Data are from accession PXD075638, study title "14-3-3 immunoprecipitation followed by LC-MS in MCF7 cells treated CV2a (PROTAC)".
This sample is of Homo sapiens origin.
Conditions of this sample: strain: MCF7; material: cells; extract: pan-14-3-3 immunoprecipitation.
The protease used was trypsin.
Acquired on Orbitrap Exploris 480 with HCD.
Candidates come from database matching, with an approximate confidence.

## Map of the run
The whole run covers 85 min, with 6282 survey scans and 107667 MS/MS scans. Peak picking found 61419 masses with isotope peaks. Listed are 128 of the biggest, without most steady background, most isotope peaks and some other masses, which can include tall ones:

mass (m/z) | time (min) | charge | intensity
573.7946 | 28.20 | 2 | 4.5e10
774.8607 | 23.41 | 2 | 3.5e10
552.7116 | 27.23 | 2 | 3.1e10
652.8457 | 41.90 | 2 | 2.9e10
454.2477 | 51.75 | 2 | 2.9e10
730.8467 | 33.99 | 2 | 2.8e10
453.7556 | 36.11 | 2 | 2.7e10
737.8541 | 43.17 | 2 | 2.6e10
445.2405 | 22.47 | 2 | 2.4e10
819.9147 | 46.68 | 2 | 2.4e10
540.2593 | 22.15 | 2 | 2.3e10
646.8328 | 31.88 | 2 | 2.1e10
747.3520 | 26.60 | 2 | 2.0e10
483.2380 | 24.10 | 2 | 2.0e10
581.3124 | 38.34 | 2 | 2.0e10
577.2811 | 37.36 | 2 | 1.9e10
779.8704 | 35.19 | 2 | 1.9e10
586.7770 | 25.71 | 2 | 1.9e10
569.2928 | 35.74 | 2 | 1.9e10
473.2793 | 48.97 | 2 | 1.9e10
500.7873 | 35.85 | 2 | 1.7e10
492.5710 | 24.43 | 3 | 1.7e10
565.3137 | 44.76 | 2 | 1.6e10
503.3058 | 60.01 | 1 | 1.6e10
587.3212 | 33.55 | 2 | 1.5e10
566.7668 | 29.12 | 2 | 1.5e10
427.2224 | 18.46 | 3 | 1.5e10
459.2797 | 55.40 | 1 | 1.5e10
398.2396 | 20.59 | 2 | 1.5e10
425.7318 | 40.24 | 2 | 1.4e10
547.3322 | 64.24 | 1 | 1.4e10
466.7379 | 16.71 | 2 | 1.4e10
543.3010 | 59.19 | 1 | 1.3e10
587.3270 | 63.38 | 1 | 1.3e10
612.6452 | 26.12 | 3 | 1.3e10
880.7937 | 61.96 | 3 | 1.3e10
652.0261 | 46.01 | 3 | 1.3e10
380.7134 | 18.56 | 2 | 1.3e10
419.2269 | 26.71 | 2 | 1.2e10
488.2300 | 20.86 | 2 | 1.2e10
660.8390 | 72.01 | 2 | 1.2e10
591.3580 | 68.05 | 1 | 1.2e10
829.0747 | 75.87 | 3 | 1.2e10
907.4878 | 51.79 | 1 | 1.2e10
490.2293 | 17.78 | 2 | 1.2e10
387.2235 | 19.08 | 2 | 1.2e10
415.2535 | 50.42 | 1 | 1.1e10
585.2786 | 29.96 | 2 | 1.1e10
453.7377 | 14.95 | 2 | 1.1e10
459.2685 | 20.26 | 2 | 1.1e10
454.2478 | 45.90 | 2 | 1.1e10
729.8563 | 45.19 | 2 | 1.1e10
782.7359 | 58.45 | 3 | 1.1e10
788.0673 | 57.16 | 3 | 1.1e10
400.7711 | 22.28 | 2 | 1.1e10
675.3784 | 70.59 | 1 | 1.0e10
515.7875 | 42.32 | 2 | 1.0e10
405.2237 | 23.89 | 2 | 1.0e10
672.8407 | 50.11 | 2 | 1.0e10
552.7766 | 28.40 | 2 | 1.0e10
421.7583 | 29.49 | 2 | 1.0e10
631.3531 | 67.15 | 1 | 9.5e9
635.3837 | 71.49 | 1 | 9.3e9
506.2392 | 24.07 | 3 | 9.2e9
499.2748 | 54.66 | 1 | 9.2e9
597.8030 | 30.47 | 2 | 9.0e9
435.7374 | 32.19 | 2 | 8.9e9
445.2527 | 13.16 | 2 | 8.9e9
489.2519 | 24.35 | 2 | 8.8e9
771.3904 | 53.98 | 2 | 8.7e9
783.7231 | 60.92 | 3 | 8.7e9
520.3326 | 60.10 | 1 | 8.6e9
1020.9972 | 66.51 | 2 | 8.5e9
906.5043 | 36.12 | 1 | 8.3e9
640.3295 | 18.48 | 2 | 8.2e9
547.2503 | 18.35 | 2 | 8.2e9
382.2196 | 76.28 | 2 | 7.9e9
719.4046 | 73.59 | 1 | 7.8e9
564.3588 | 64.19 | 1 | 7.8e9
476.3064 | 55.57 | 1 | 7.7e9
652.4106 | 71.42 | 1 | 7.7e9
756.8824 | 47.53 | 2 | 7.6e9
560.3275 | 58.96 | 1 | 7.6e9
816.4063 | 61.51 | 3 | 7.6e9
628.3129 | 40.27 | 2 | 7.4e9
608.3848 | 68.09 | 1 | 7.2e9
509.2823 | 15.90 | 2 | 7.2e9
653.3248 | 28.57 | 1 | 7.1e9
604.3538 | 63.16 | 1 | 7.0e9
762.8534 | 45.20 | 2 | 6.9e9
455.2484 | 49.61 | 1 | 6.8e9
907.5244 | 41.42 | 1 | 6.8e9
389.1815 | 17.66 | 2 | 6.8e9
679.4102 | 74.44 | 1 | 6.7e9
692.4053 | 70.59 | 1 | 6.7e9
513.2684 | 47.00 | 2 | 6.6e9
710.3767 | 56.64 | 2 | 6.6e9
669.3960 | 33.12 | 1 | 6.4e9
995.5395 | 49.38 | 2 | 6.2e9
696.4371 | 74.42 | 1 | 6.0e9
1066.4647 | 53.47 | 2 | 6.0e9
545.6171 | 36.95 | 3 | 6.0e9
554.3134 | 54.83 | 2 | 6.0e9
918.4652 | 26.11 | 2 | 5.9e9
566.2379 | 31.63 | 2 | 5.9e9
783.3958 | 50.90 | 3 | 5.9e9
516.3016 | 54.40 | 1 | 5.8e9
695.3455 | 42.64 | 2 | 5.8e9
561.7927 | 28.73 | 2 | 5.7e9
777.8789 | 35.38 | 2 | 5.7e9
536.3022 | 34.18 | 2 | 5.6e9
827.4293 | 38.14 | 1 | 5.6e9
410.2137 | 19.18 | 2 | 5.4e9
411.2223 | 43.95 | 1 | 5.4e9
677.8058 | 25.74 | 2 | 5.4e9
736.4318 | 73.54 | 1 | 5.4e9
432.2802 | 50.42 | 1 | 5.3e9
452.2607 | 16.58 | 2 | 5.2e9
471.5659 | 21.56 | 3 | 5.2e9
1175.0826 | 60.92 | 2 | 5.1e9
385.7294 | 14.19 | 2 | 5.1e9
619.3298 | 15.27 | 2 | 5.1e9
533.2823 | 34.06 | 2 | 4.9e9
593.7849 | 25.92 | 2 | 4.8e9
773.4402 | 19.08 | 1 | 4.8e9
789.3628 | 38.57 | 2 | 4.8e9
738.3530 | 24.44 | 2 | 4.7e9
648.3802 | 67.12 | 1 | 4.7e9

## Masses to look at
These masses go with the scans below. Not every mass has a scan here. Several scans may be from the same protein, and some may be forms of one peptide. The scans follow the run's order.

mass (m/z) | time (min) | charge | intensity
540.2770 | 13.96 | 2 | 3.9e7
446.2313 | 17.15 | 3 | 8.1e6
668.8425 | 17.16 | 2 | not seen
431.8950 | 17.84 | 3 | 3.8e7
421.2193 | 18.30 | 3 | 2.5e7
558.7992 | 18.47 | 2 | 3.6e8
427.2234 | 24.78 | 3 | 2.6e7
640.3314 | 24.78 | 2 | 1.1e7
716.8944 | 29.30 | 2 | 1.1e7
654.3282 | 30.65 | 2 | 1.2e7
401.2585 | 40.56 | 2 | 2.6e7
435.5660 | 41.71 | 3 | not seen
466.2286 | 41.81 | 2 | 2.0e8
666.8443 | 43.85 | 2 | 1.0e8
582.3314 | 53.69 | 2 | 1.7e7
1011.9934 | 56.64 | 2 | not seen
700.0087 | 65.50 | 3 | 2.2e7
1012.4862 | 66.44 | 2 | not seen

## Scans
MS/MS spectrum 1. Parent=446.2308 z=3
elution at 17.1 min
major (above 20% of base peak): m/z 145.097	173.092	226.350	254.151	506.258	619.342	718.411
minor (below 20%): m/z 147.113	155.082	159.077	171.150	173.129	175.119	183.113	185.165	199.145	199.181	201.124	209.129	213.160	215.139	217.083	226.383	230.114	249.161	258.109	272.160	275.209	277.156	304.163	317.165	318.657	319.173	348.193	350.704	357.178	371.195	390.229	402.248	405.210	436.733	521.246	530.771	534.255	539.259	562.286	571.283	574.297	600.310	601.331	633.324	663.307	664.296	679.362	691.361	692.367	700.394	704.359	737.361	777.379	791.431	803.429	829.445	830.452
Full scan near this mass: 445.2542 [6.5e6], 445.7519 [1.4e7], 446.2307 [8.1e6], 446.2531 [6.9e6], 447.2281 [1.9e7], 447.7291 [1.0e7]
Leading candidate: YLAE[Carbamidomethyl]VAAGDDKK [low, 40%]; something unlisted [low, 60%]
Identified fragments: 147.113 is y1, 249.161 is a2, 275.209 is y2, 277.156 is b2, 317.165 is y6^2+, 348.193 is b3, 390.229 is y3, 530.771 is y10^2+, 534.255 is b4, 562.286 is y5, 633.324 is b5, 704.359 is b6, 803.429 is y8

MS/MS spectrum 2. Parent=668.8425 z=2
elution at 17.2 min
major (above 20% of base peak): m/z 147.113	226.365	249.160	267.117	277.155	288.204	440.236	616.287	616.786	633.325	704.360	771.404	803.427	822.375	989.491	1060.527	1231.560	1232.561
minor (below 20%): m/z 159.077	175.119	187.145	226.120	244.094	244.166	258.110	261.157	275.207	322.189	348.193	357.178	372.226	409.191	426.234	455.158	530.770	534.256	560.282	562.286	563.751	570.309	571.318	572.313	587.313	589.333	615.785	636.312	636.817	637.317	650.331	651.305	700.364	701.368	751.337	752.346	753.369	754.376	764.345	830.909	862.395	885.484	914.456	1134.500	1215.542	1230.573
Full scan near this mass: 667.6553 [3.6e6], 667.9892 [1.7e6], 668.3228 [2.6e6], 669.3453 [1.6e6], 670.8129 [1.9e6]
Leading candidate: YLAE[Carbamidomethyl]VAAGDDKK [high, 90%]
Identified fragments: 147.113 is y1, 244.094 is int(AGD), 249.160 is a2, 275.207 is y2, 277.155 is b2, 348.193 is b3, 357.178 is int(AE[Carbamidomethyl]V), 372.226 is y3-H2O, 530.770 is y10^2+, 534.256 is b4, 562.286 is y5, 587.313 is y11^2+, 633.325 is b5, 704.360 is b6, 803.427 is y8, 989.491 is y9, 1060.527 is y10

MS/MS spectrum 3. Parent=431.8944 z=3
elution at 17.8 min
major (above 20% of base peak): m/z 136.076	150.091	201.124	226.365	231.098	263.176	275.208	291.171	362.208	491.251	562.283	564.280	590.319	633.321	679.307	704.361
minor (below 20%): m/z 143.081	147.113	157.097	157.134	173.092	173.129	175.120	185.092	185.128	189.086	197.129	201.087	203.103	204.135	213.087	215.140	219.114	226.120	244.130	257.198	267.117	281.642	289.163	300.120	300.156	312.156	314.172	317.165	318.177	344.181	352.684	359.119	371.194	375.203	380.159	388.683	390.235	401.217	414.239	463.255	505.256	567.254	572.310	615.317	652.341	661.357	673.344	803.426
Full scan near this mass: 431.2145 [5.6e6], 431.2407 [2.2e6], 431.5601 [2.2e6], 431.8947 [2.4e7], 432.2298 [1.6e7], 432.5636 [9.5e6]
Leading candidate: no reliable match

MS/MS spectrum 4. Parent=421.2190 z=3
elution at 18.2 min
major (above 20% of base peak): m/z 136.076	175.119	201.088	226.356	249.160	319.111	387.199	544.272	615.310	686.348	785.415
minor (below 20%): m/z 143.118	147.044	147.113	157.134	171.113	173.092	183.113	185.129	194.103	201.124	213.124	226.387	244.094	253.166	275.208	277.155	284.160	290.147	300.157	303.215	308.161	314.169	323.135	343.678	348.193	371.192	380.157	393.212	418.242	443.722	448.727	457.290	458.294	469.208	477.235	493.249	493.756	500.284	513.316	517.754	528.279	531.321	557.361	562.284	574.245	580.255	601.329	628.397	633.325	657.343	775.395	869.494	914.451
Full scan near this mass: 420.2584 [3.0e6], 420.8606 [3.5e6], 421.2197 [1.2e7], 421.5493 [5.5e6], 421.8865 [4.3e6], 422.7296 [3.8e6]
Leading candidate: YLAEVAAGD[Dehydrated]DKK [low, 45%]; YLAEVAAGDD[Dehydrated]KK [low, 45%]; something unlisted [very low, 10%]
Identified fragments, assuming the first: 136.076 is imm(Y), 143.118 is int(VA-CO), 147.113 is y1, 157.134 is int(LA-CO), 171.113 is int(VA), 173.092 is int(AE-CO), 185.129 is int(LA), 201.088 is int(AE), 249.160 is a2, 275.208 is y2, 277.155 is b2, 300.157 is int(AEV), 308.161 is y6^2+, 314.169 is int(LAE), 343.678 is y7^2+, 348.193 is b3, 371.192 is int(AEVA), 393.212 is y8^2+, 448.727 is y9-H2O^2+, 477.235 is b4, 493.249 is y10^2+, 544.272 is y5, 615.310 is y6, 686.348 is y7, 775.395 is b8, 785.415 is y8, 914.451 is y9

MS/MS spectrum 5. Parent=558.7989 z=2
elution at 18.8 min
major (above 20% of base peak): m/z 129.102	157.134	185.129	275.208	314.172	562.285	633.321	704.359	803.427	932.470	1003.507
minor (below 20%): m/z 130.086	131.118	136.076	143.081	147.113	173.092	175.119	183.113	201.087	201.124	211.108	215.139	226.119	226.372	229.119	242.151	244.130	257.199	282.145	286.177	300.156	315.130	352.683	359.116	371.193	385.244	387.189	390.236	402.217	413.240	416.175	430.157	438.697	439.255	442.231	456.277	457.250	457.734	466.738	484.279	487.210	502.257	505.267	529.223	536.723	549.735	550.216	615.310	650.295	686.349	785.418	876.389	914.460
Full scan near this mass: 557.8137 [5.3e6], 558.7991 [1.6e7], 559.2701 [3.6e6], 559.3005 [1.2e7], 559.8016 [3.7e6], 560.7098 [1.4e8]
Against scan 2, this peptide measures about 220.09 Da lighter. Recurring here: scan 2's y1, y2, y5 and y8. Moved by the same mass: scan 2's b4 to 314.172 (b3 here), b5 to 413.240 (b4 here), b6 to 484.279 (b5 here).
Leading candidate: LAEVAAGDDKK [very high, 99%]
Identified fragments: 129.102 is y1-H2O, 130.086 is y1-NH3, 143.081 is int(AA), 147.113 is y1, 157.134 is a2, 173.092 is int(AE-CO), 185.129 is b2, 201.087 is int(AE), 201.124 is int(EV-CO), 211.108 is int(EV-H2O), 229.119 is int(EV), 242.151 is int(VAA), 244.130 is int(DK), 257.199 is y2-H2O, 275.208 is y2, 282.145 is int(AEV-H2O), 286.177 is a3, 300.156 is int(AEV), 314.172 is b3, 315.130 is int(AAGD), 352.683 is y7^2+, 371.193 is int(AEVA), 385.244 is a4, 390.236 is y3, 402.217 is y8^2+, 413.240 is b4, 457.734 is y9-H2O^2+, 466.738 is y9^2+, 484.279 is b5, 502.257 is y10^2+, 505.267 is y4, 562.285 is y5, 615.310 is y6-H2O, 633.321 is y6, 686.349 is y7-H2O, 704.359 is y7, 785.418 is y8-H2O, 803.427 is y8, 914.460 is y9-H2O, 932.470 is y9, 1003.507 is y10

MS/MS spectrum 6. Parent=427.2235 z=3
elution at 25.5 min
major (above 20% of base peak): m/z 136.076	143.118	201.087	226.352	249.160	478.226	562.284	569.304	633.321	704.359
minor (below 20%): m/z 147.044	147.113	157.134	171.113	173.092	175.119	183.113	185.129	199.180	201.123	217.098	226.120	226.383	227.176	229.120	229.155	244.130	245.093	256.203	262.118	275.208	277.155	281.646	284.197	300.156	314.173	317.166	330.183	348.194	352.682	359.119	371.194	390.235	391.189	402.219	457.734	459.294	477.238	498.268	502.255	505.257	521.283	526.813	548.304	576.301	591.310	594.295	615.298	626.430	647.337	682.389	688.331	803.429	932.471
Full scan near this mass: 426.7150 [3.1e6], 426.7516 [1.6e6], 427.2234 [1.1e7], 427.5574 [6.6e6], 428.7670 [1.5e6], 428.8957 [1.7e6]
Relative to scan 2, the neutral mass is about 57.02 Da lighter. Shared peaks include scan 2's b2, b3, y1, y2, y5 and y8. Moved by the same mass, divided by the ion's charge: that scan's b4 to 477.238, b5 to 576.301, b6 to 647.337, y9 to 932.471, y10^2+ to 502.255.
Leading candidate: YLAEVAAGDDKK [very high, 99%]
Identified fragments: 136.076 is imm(Y), 143.118 is int(VA-CO), 147.113 is y1, 157.134 is int(LA-CO), 171.113 is int(VA), 173.092 is int(AE-CO), 185.129 is int(LA), 201.087 is int(AE), 201.123 is int(EV-CO), 229.120 is int(EV), 244.130 is y4-H2O^2+, 249.160 is a2, 275.208 is y2, 277.155 is b2, 281.646 is y5^2+, 300.156 is int(AEV), 314.173 is int(LAE), 317.166 is y6^2+, 330.183 is b3-H2O, 348.194 is b3, 352.682 is y7^2+, 359.119 is int(AGDD), 371.194 is int(AEVA), 390.235 is y3, 402.219 is y8^2+, 457.734 is y9-H2O^2+, 477.238 is b4, 502.255 is y10^2+, 505.257 is y4, 562.284 is y5, 576.301 is b5, 633.321 is y6, 647.337 is b6, 704.359 is y7, 803.429 is y8, 932.471 is y9

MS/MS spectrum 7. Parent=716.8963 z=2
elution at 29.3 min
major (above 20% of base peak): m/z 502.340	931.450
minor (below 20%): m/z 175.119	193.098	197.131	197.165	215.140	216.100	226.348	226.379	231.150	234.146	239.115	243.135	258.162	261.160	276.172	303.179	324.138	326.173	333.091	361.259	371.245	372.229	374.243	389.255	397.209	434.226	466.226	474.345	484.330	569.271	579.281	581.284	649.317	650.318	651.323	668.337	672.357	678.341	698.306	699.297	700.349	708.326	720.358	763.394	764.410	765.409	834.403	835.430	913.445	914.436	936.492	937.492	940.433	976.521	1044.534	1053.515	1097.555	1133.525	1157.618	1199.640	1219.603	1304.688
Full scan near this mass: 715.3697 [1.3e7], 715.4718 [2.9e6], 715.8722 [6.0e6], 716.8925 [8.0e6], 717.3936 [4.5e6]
Leading candidate: KFLIPNASQAESK [very high, 99%]
Identified fragments: 216.100 is int(SQ), 234.146 is y2, 258.162 is b2-H2O, 261.160 is int(FL), 276.172 is b2, 361.259 is a3, 371.245 is b3-H2O, 372.229 is b3-NH3, 374.243 is int(FLI), 389.255 is b3, 434.226 is y4, 466.226 is y9^2+, 474.345 is a4, 484.330 is b4-H2O, 502.340 is b4, 569.271 is int(PNASQA), 649.317 is y6, 720.358 is y7, 834.403 is y8, 913.445 is y9-H2O, 931.450 is y9, 1044.534 is y10, 1157.618 is y11, 1199.640 is b11, 1304.688 is y12

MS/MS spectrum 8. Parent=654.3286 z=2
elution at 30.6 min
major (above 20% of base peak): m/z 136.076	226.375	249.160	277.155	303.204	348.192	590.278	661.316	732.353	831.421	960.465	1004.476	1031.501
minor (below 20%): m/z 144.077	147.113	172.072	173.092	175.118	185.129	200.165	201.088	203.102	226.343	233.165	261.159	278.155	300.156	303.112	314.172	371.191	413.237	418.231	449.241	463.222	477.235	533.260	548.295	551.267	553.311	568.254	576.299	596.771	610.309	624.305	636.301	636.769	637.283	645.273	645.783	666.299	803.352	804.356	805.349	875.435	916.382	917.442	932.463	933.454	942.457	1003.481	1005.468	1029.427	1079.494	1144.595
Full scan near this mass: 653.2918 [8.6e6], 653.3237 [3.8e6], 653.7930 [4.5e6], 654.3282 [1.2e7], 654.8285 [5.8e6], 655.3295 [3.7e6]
Against scan 6, the neutral mass is about 27.99 Da heavier. The peaks in common include that scan's b2, b3, b4, b5 and y1. Moved by the same mass: that scan's y2 to 303.204, y3 to 418.231, y4 to 533.260, y5 to 590.278, y6 to 661.316.
Leading candidate: YLAEVAAGDDK[Formyl]K [high, 90%]
Identified fragments: 136.076 is imm(Y), 147.113 is y1, 173.092 is int(AE-CO), 185.129 is int(LA), 201.088 is int(AE), 249.160 is a2, 277.155 is b2, 300.156 is int(AEV), 303.204 is y2, 314.172 is int(LAE), 348.192 is b3, 371.191 is int(AEVA), 413.237 is int(LAEV), 418.231 is y3, 449.241 is a4, 477.235 is b4, 533.260 is y4, 576.299 is b5, 590.278 is y5, 661.316 is y6, 732.353 is y7, 831.421 is y8, 942.457 is y9-H2O, 960.465 is y9, 1031.501 is y10, 1144.595 is y11

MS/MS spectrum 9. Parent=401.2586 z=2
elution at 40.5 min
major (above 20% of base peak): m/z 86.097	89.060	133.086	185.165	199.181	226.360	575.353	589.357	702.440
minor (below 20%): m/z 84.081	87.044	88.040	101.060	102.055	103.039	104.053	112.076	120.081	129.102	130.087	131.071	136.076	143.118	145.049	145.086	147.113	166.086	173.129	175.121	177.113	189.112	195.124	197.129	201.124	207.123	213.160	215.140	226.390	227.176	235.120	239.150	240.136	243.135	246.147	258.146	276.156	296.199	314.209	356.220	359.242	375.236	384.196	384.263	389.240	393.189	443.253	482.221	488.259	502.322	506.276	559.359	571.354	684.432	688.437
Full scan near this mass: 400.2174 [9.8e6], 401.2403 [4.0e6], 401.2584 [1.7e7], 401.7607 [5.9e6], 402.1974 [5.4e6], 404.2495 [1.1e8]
Leading candidate: VLSLLEK [very high, 99%]
Identified fragments: 84.081 is imm(K-NH3), 86.097 is imm(L/I), 102.055 is imm(E), 129.102 is y1-H2O, 130.087 is y1-NH3, 147.113 is y1, 173.129 is int(LS-CO), 185.165 is a2, 199.181 is int(LL-CO), 201.124 is int(LS), 213.160 is b2, 215.140 is int(LE-CO), 227.176 is int(LL), 243.135 is int(LE), 258.146 is y2-H2O, 276.156 is y2, 296.199 is int(LSL-H2O), 314.209 is int(LSL), 356.220 is int(LLE), 389.240 is y3, 443.253 is int(SLLE), 502.322 is y4, 589.357 is y5, 684.432 is y6-H2O, 702.440 is y6

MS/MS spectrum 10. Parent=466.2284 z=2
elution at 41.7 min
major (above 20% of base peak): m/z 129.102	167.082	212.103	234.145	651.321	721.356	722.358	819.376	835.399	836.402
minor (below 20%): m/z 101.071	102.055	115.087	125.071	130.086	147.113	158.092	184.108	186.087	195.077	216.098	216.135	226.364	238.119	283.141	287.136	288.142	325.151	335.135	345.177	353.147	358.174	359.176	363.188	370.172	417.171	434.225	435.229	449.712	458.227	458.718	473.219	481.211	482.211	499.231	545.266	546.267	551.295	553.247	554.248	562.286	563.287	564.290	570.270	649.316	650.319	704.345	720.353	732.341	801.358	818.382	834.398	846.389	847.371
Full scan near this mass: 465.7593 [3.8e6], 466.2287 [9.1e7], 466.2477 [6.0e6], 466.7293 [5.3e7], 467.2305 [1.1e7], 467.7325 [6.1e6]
Relative to scan 7, this peptide measures about 501.34 Da lighter. The peaks in common include scan 7's y2, y4, y6, y7 and y8.
Leading candidate: PNASQAESK [very high, 99%]
Identified fragments: 101.071 is imm(Q), 102.055 is imm(E), 129.102 is y1-H2O, 130.086 is y1-NH3, 147.113 is y1, 184.108 is a2, 195.077 is b2-NH3, 212.103 is b2, 216.135 is y2-H2O, 234.145 is y2, 283.141 is b3, 287.136 is int(ASQ), 345.177 is y3-H2O, 353.147 is b4-NH3, 358.174 is int(ASQA), 363.188 is y3, 370.172 is b4, 434.225 is y4, 562.286 is y5, 649.316 is y6, 720.353 is y7, 834.398 is y8

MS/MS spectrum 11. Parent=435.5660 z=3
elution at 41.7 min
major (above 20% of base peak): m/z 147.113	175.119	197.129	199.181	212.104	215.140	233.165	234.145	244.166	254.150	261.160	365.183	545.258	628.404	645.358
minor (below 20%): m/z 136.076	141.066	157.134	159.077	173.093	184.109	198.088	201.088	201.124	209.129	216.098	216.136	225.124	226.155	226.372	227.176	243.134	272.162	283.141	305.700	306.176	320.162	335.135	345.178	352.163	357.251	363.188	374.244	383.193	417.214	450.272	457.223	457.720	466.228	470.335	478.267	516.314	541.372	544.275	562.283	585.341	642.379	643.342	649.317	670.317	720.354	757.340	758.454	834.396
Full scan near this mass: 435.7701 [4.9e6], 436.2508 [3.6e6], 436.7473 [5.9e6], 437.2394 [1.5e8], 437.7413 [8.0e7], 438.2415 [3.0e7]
Relative to scan 7, the neutral mass is about 128.10 Da lighter. Shared peaks include scan 7's y2, y6, y7, y8 and y9^2+. Moved by the same mass: that scan's b3 to 261.160 (b2 here), b4 to 374.244 (b3 here).
Leading candidate: FLIPNASQAESK [very high, 99%]
Identified fragments: 147.113 is y1, 173.093 is y3-H2O^2+, 216.136 is y2-H2O, 233.165 is a2, 234.145 is y2, 261.160 is b2, 283.141 is int(PNA), 345.178 is y3-H2O, 352.163 is y7-NH3^2+, 363.188 is y3, 374.244 is b3, 457.223 is y9-H2O^2+, 457.720 is y9-NH3^2+, 466.228 is y9^2+, 544.275 is y5-H2O, 545.258 is y5-NH3, 562.283 is y5, 585.341 is b5, 649.317 is y6, 720.354 is y7, 834.396 is y8

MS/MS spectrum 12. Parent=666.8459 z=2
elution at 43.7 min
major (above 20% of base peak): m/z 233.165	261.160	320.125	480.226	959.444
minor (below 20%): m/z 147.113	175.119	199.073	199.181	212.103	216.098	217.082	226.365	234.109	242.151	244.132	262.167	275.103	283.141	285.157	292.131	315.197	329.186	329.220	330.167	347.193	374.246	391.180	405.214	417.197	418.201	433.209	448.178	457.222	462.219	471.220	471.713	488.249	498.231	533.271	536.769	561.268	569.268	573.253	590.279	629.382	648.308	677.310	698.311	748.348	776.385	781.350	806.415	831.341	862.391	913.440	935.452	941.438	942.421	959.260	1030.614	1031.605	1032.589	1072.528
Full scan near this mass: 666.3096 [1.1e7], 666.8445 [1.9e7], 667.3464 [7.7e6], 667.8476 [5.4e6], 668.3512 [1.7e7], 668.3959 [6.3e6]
Compared with scan 11, this peptide measures about 28.00 Da heavier. Recurring here: scan 11's b2, b3 and y1. Moved by the same mass: scan 11's y3 to 391.180, y5 to 590.279, y6 to 677.310, y7 to 748.348, y8 to 862.391.
Leading candidate: FLIPNASQAES[Formyl]K [high, 90%]
Identified fragments: 147.113 is y1, 212.103 is int(PN), 216.098 is int(SQ), 233.165 is a2, 244.132 is y2-H2O, 261.160 is b2, 283.141 is int(PNA), 374.246 is b3, 391.180 is y3, 462.219 is y4, 471.220 is y9-H2O^2+, 471.713 is y9-NH3^2+, 480.226 is y9^2+, 498.231 is int(PNASQ), 536.769 is y10^2+, 569.268 is int(PNASQA), 573.253 is y5-NH3, 590.279 is y5, 677.310 is y6, 748.348 is y7, 862.391 is y8, 941.438 is y9-H2O, 942.421 is y9-NH3, 959.444 is y9, 1072.528 is y10

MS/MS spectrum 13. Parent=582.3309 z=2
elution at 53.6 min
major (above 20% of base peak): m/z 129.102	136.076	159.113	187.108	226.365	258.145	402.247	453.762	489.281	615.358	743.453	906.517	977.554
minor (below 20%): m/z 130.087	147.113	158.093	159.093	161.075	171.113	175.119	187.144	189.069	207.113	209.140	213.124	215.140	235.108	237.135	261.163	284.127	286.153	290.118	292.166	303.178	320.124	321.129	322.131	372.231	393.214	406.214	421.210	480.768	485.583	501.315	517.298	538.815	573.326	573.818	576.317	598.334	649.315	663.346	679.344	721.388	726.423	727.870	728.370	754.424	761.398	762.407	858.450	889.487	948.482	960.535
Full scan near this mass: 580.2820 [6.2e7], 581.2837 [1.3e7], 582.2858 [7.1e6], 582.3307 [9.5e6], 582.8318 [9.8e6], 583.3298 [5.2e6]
Leading candidate: SVAYKNVVGAR [very high, 99%]
Identified fragments: 136.076 is imm(Y), 158.093 is y1-NH3, 159.113 is a2, 171.113 is int(VA), 175.119 is y1, 187.108 is b2, 207.113 is int(AY-CO), 235.108 is int(AY), 258.145 is b3, 286.153 is y3-NH3, 292.166 is int(YK), 303.178 is y3, 372.231 is y7^2+, 393.214 is a4, 402.247 is y4, 421.210 is b4, 453.762 is y8^2+, 480.768 is y9-NH3^2+, 489.281 is y9^2+, 501.315 is y5, 538.815 is y10^2+, 573.326 is p-H2O^2+, 573.818 is p-NH3^2+, 598.334 is y6-NH3, 615.358 is y6, 663.346 is b6, 726.423 is y7-NH3, 743.453 is y7, 889.487 is y8-NH3, 906.517 is y8, 960.535 is y9-NH3, 977.554 is y9

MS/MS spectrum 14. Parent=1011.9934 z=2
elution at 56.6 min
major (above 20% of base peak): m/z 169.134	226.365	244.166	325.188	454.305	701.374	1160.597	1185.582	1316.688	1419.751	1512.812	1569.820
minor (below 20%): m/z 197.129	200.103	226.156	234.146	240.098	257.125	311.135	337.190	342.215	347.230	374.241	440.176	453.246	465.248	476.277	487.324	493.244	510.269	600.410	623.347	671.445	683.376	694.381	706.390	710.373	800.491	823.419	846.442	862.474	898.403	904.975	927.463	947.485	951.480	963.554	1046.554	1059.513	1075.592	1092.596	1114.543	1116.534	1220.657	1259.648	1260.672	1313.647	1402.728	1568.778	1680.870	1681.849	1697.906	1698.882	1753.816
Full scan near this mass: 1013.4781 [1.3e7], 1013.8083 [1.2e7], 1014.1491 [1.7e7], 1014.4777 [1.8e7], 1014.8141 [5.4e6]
Leading candidate: GIVDQS[Dehydrated]QQAYQEAFEISK [very low, 20%]; GIVD[Dehydrated]QSQQAYQEAFEISK [very low, 20%]; something unlisted [low, 60%]
Identified fragments, assuming the first: 234.146 is y2, 347.230 is y3, 476.277 is y4, 623.347 is y5, 694.381 is y6, 823.419 is y7, 951.480 is y8, 1114.543 is y9, 1185.582 is y10, 1313.647 is y11, 1753.816 is y15

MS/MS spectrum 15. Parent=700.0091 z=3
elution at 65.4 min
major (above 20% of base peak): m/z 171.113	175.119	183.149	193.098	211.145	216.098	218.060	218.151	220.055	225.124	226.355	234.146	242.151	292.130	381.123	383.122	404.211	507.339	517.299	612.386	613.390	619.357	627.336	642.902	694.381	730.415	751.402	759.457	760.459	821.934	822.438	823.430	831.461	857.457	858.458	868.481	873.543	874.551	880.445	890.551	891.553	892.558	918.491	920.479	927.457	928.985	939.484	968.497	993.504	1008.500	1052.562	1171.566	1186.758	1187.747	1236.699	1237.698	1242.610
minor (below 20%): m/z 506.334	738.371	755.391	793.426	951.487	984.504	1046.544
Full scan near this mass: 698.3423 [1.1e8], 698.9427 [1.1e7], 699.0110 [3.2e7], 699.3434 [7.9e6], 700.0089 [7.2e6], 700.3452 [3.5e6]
Leading candidate: GIVDQSQQAYQEAFE[Carbamidomethyl]ISK [very low, 20%]; GIVDQSQQAYQE[Carbamidomethyl]AFEISK [very low, 15%]; something unlisted [moderate, 65%]
Identified fragments, assuming the first: 171.113 is b2, 234.146 is y2, 751.402 is y6, 880.445 is y7, 927.457 is b9, 1008.500 is y8, 1171.566 is y9, 1242.610 is y10

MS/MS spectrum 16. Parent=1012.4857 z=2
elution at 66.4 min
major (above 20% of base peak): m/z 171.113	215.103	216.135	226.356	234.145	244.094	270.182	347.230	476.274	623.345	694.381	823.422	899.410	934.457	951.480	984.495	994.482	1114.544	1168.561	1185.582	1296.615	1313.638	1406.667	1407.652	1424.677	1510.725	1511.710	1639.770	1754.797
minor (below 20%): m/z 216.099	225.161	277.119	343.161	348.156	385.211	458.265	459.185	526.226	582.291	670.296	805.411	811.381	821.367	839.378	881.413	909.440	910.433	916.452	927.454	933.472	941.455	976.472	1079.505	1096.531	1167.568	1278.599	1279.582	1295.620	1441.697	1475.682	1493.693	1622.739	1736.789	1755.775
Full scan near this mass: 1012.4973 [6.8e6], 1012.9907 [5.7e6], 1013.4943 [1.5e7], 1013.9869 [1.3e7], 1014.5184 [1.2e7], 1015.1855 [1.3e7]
Leading candidate: no reliable match

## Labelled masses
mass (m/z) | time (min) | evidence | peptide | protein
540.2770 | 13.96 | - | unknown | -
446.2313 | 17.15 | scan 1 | YLAE[Carbamidomethyl]VAAGDDKK (only a guess) | YWHAZ, if the peptide is right
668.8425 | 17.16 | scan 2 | YLAE[Carbamidomethyl]VAAGDDKK | YWHAZ
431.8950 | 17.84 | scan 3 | unknown | -
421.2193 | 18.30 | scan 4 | YLAEVAAGD[Dehydrated]DKK (site uncertain) | YWHAZ
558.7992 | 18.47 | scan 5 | LAEVAAGDDKK | YWHAZ
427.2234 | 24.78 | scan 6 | YLAEVAAGDDKK | YWHAZ
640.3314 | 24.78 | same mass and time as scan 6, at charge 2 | YLAEVAAGDDKK | YWHAZ
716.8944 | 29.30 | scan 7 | KFLIPNASQAESK | YWHAZ
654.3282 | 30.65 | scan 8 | YLAEVAAGDDK[Formyl]K | YWHAZ
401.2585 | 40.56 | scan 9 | VLSLLEK | YWHAZ (or a close relative)
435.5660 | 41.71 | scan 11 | FLIPNASQAESK | YWHAZ
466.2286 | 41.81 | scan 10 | PNASQAESK | YWHAZ
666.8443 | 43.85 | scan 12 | FLIPNASQAES[Formyl]K | YWHAZ
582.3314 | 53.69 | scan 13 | SVAYKNVVGAR | YWHAZ (or a close relative)
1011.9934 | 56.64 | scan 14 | GIVDQS[Dehydrated]QQAYQEAFEISK (only a guess) | YWHAZ, if the peptide is right
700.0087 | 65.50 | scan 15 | GIVDQSQQAYQEAFE[Carbamidomethyl]ISK (only a guess) | YWHAZ, if the peptide is right
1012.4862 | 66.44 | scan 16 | unknown | -

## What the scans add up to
- Scans 2, 4, 5, 6, 7, 8, 9, 10, 11, 12 and 13: 7 peptides of 14-3-3 protein zeta/delta (YWHAZ, P63104). These scans cover residues 45-55, 97-115 and 128-139 of its 245 residues. 2 of the peptides could also come from a close relative. Scans 1, 14 and 15 may belong here too.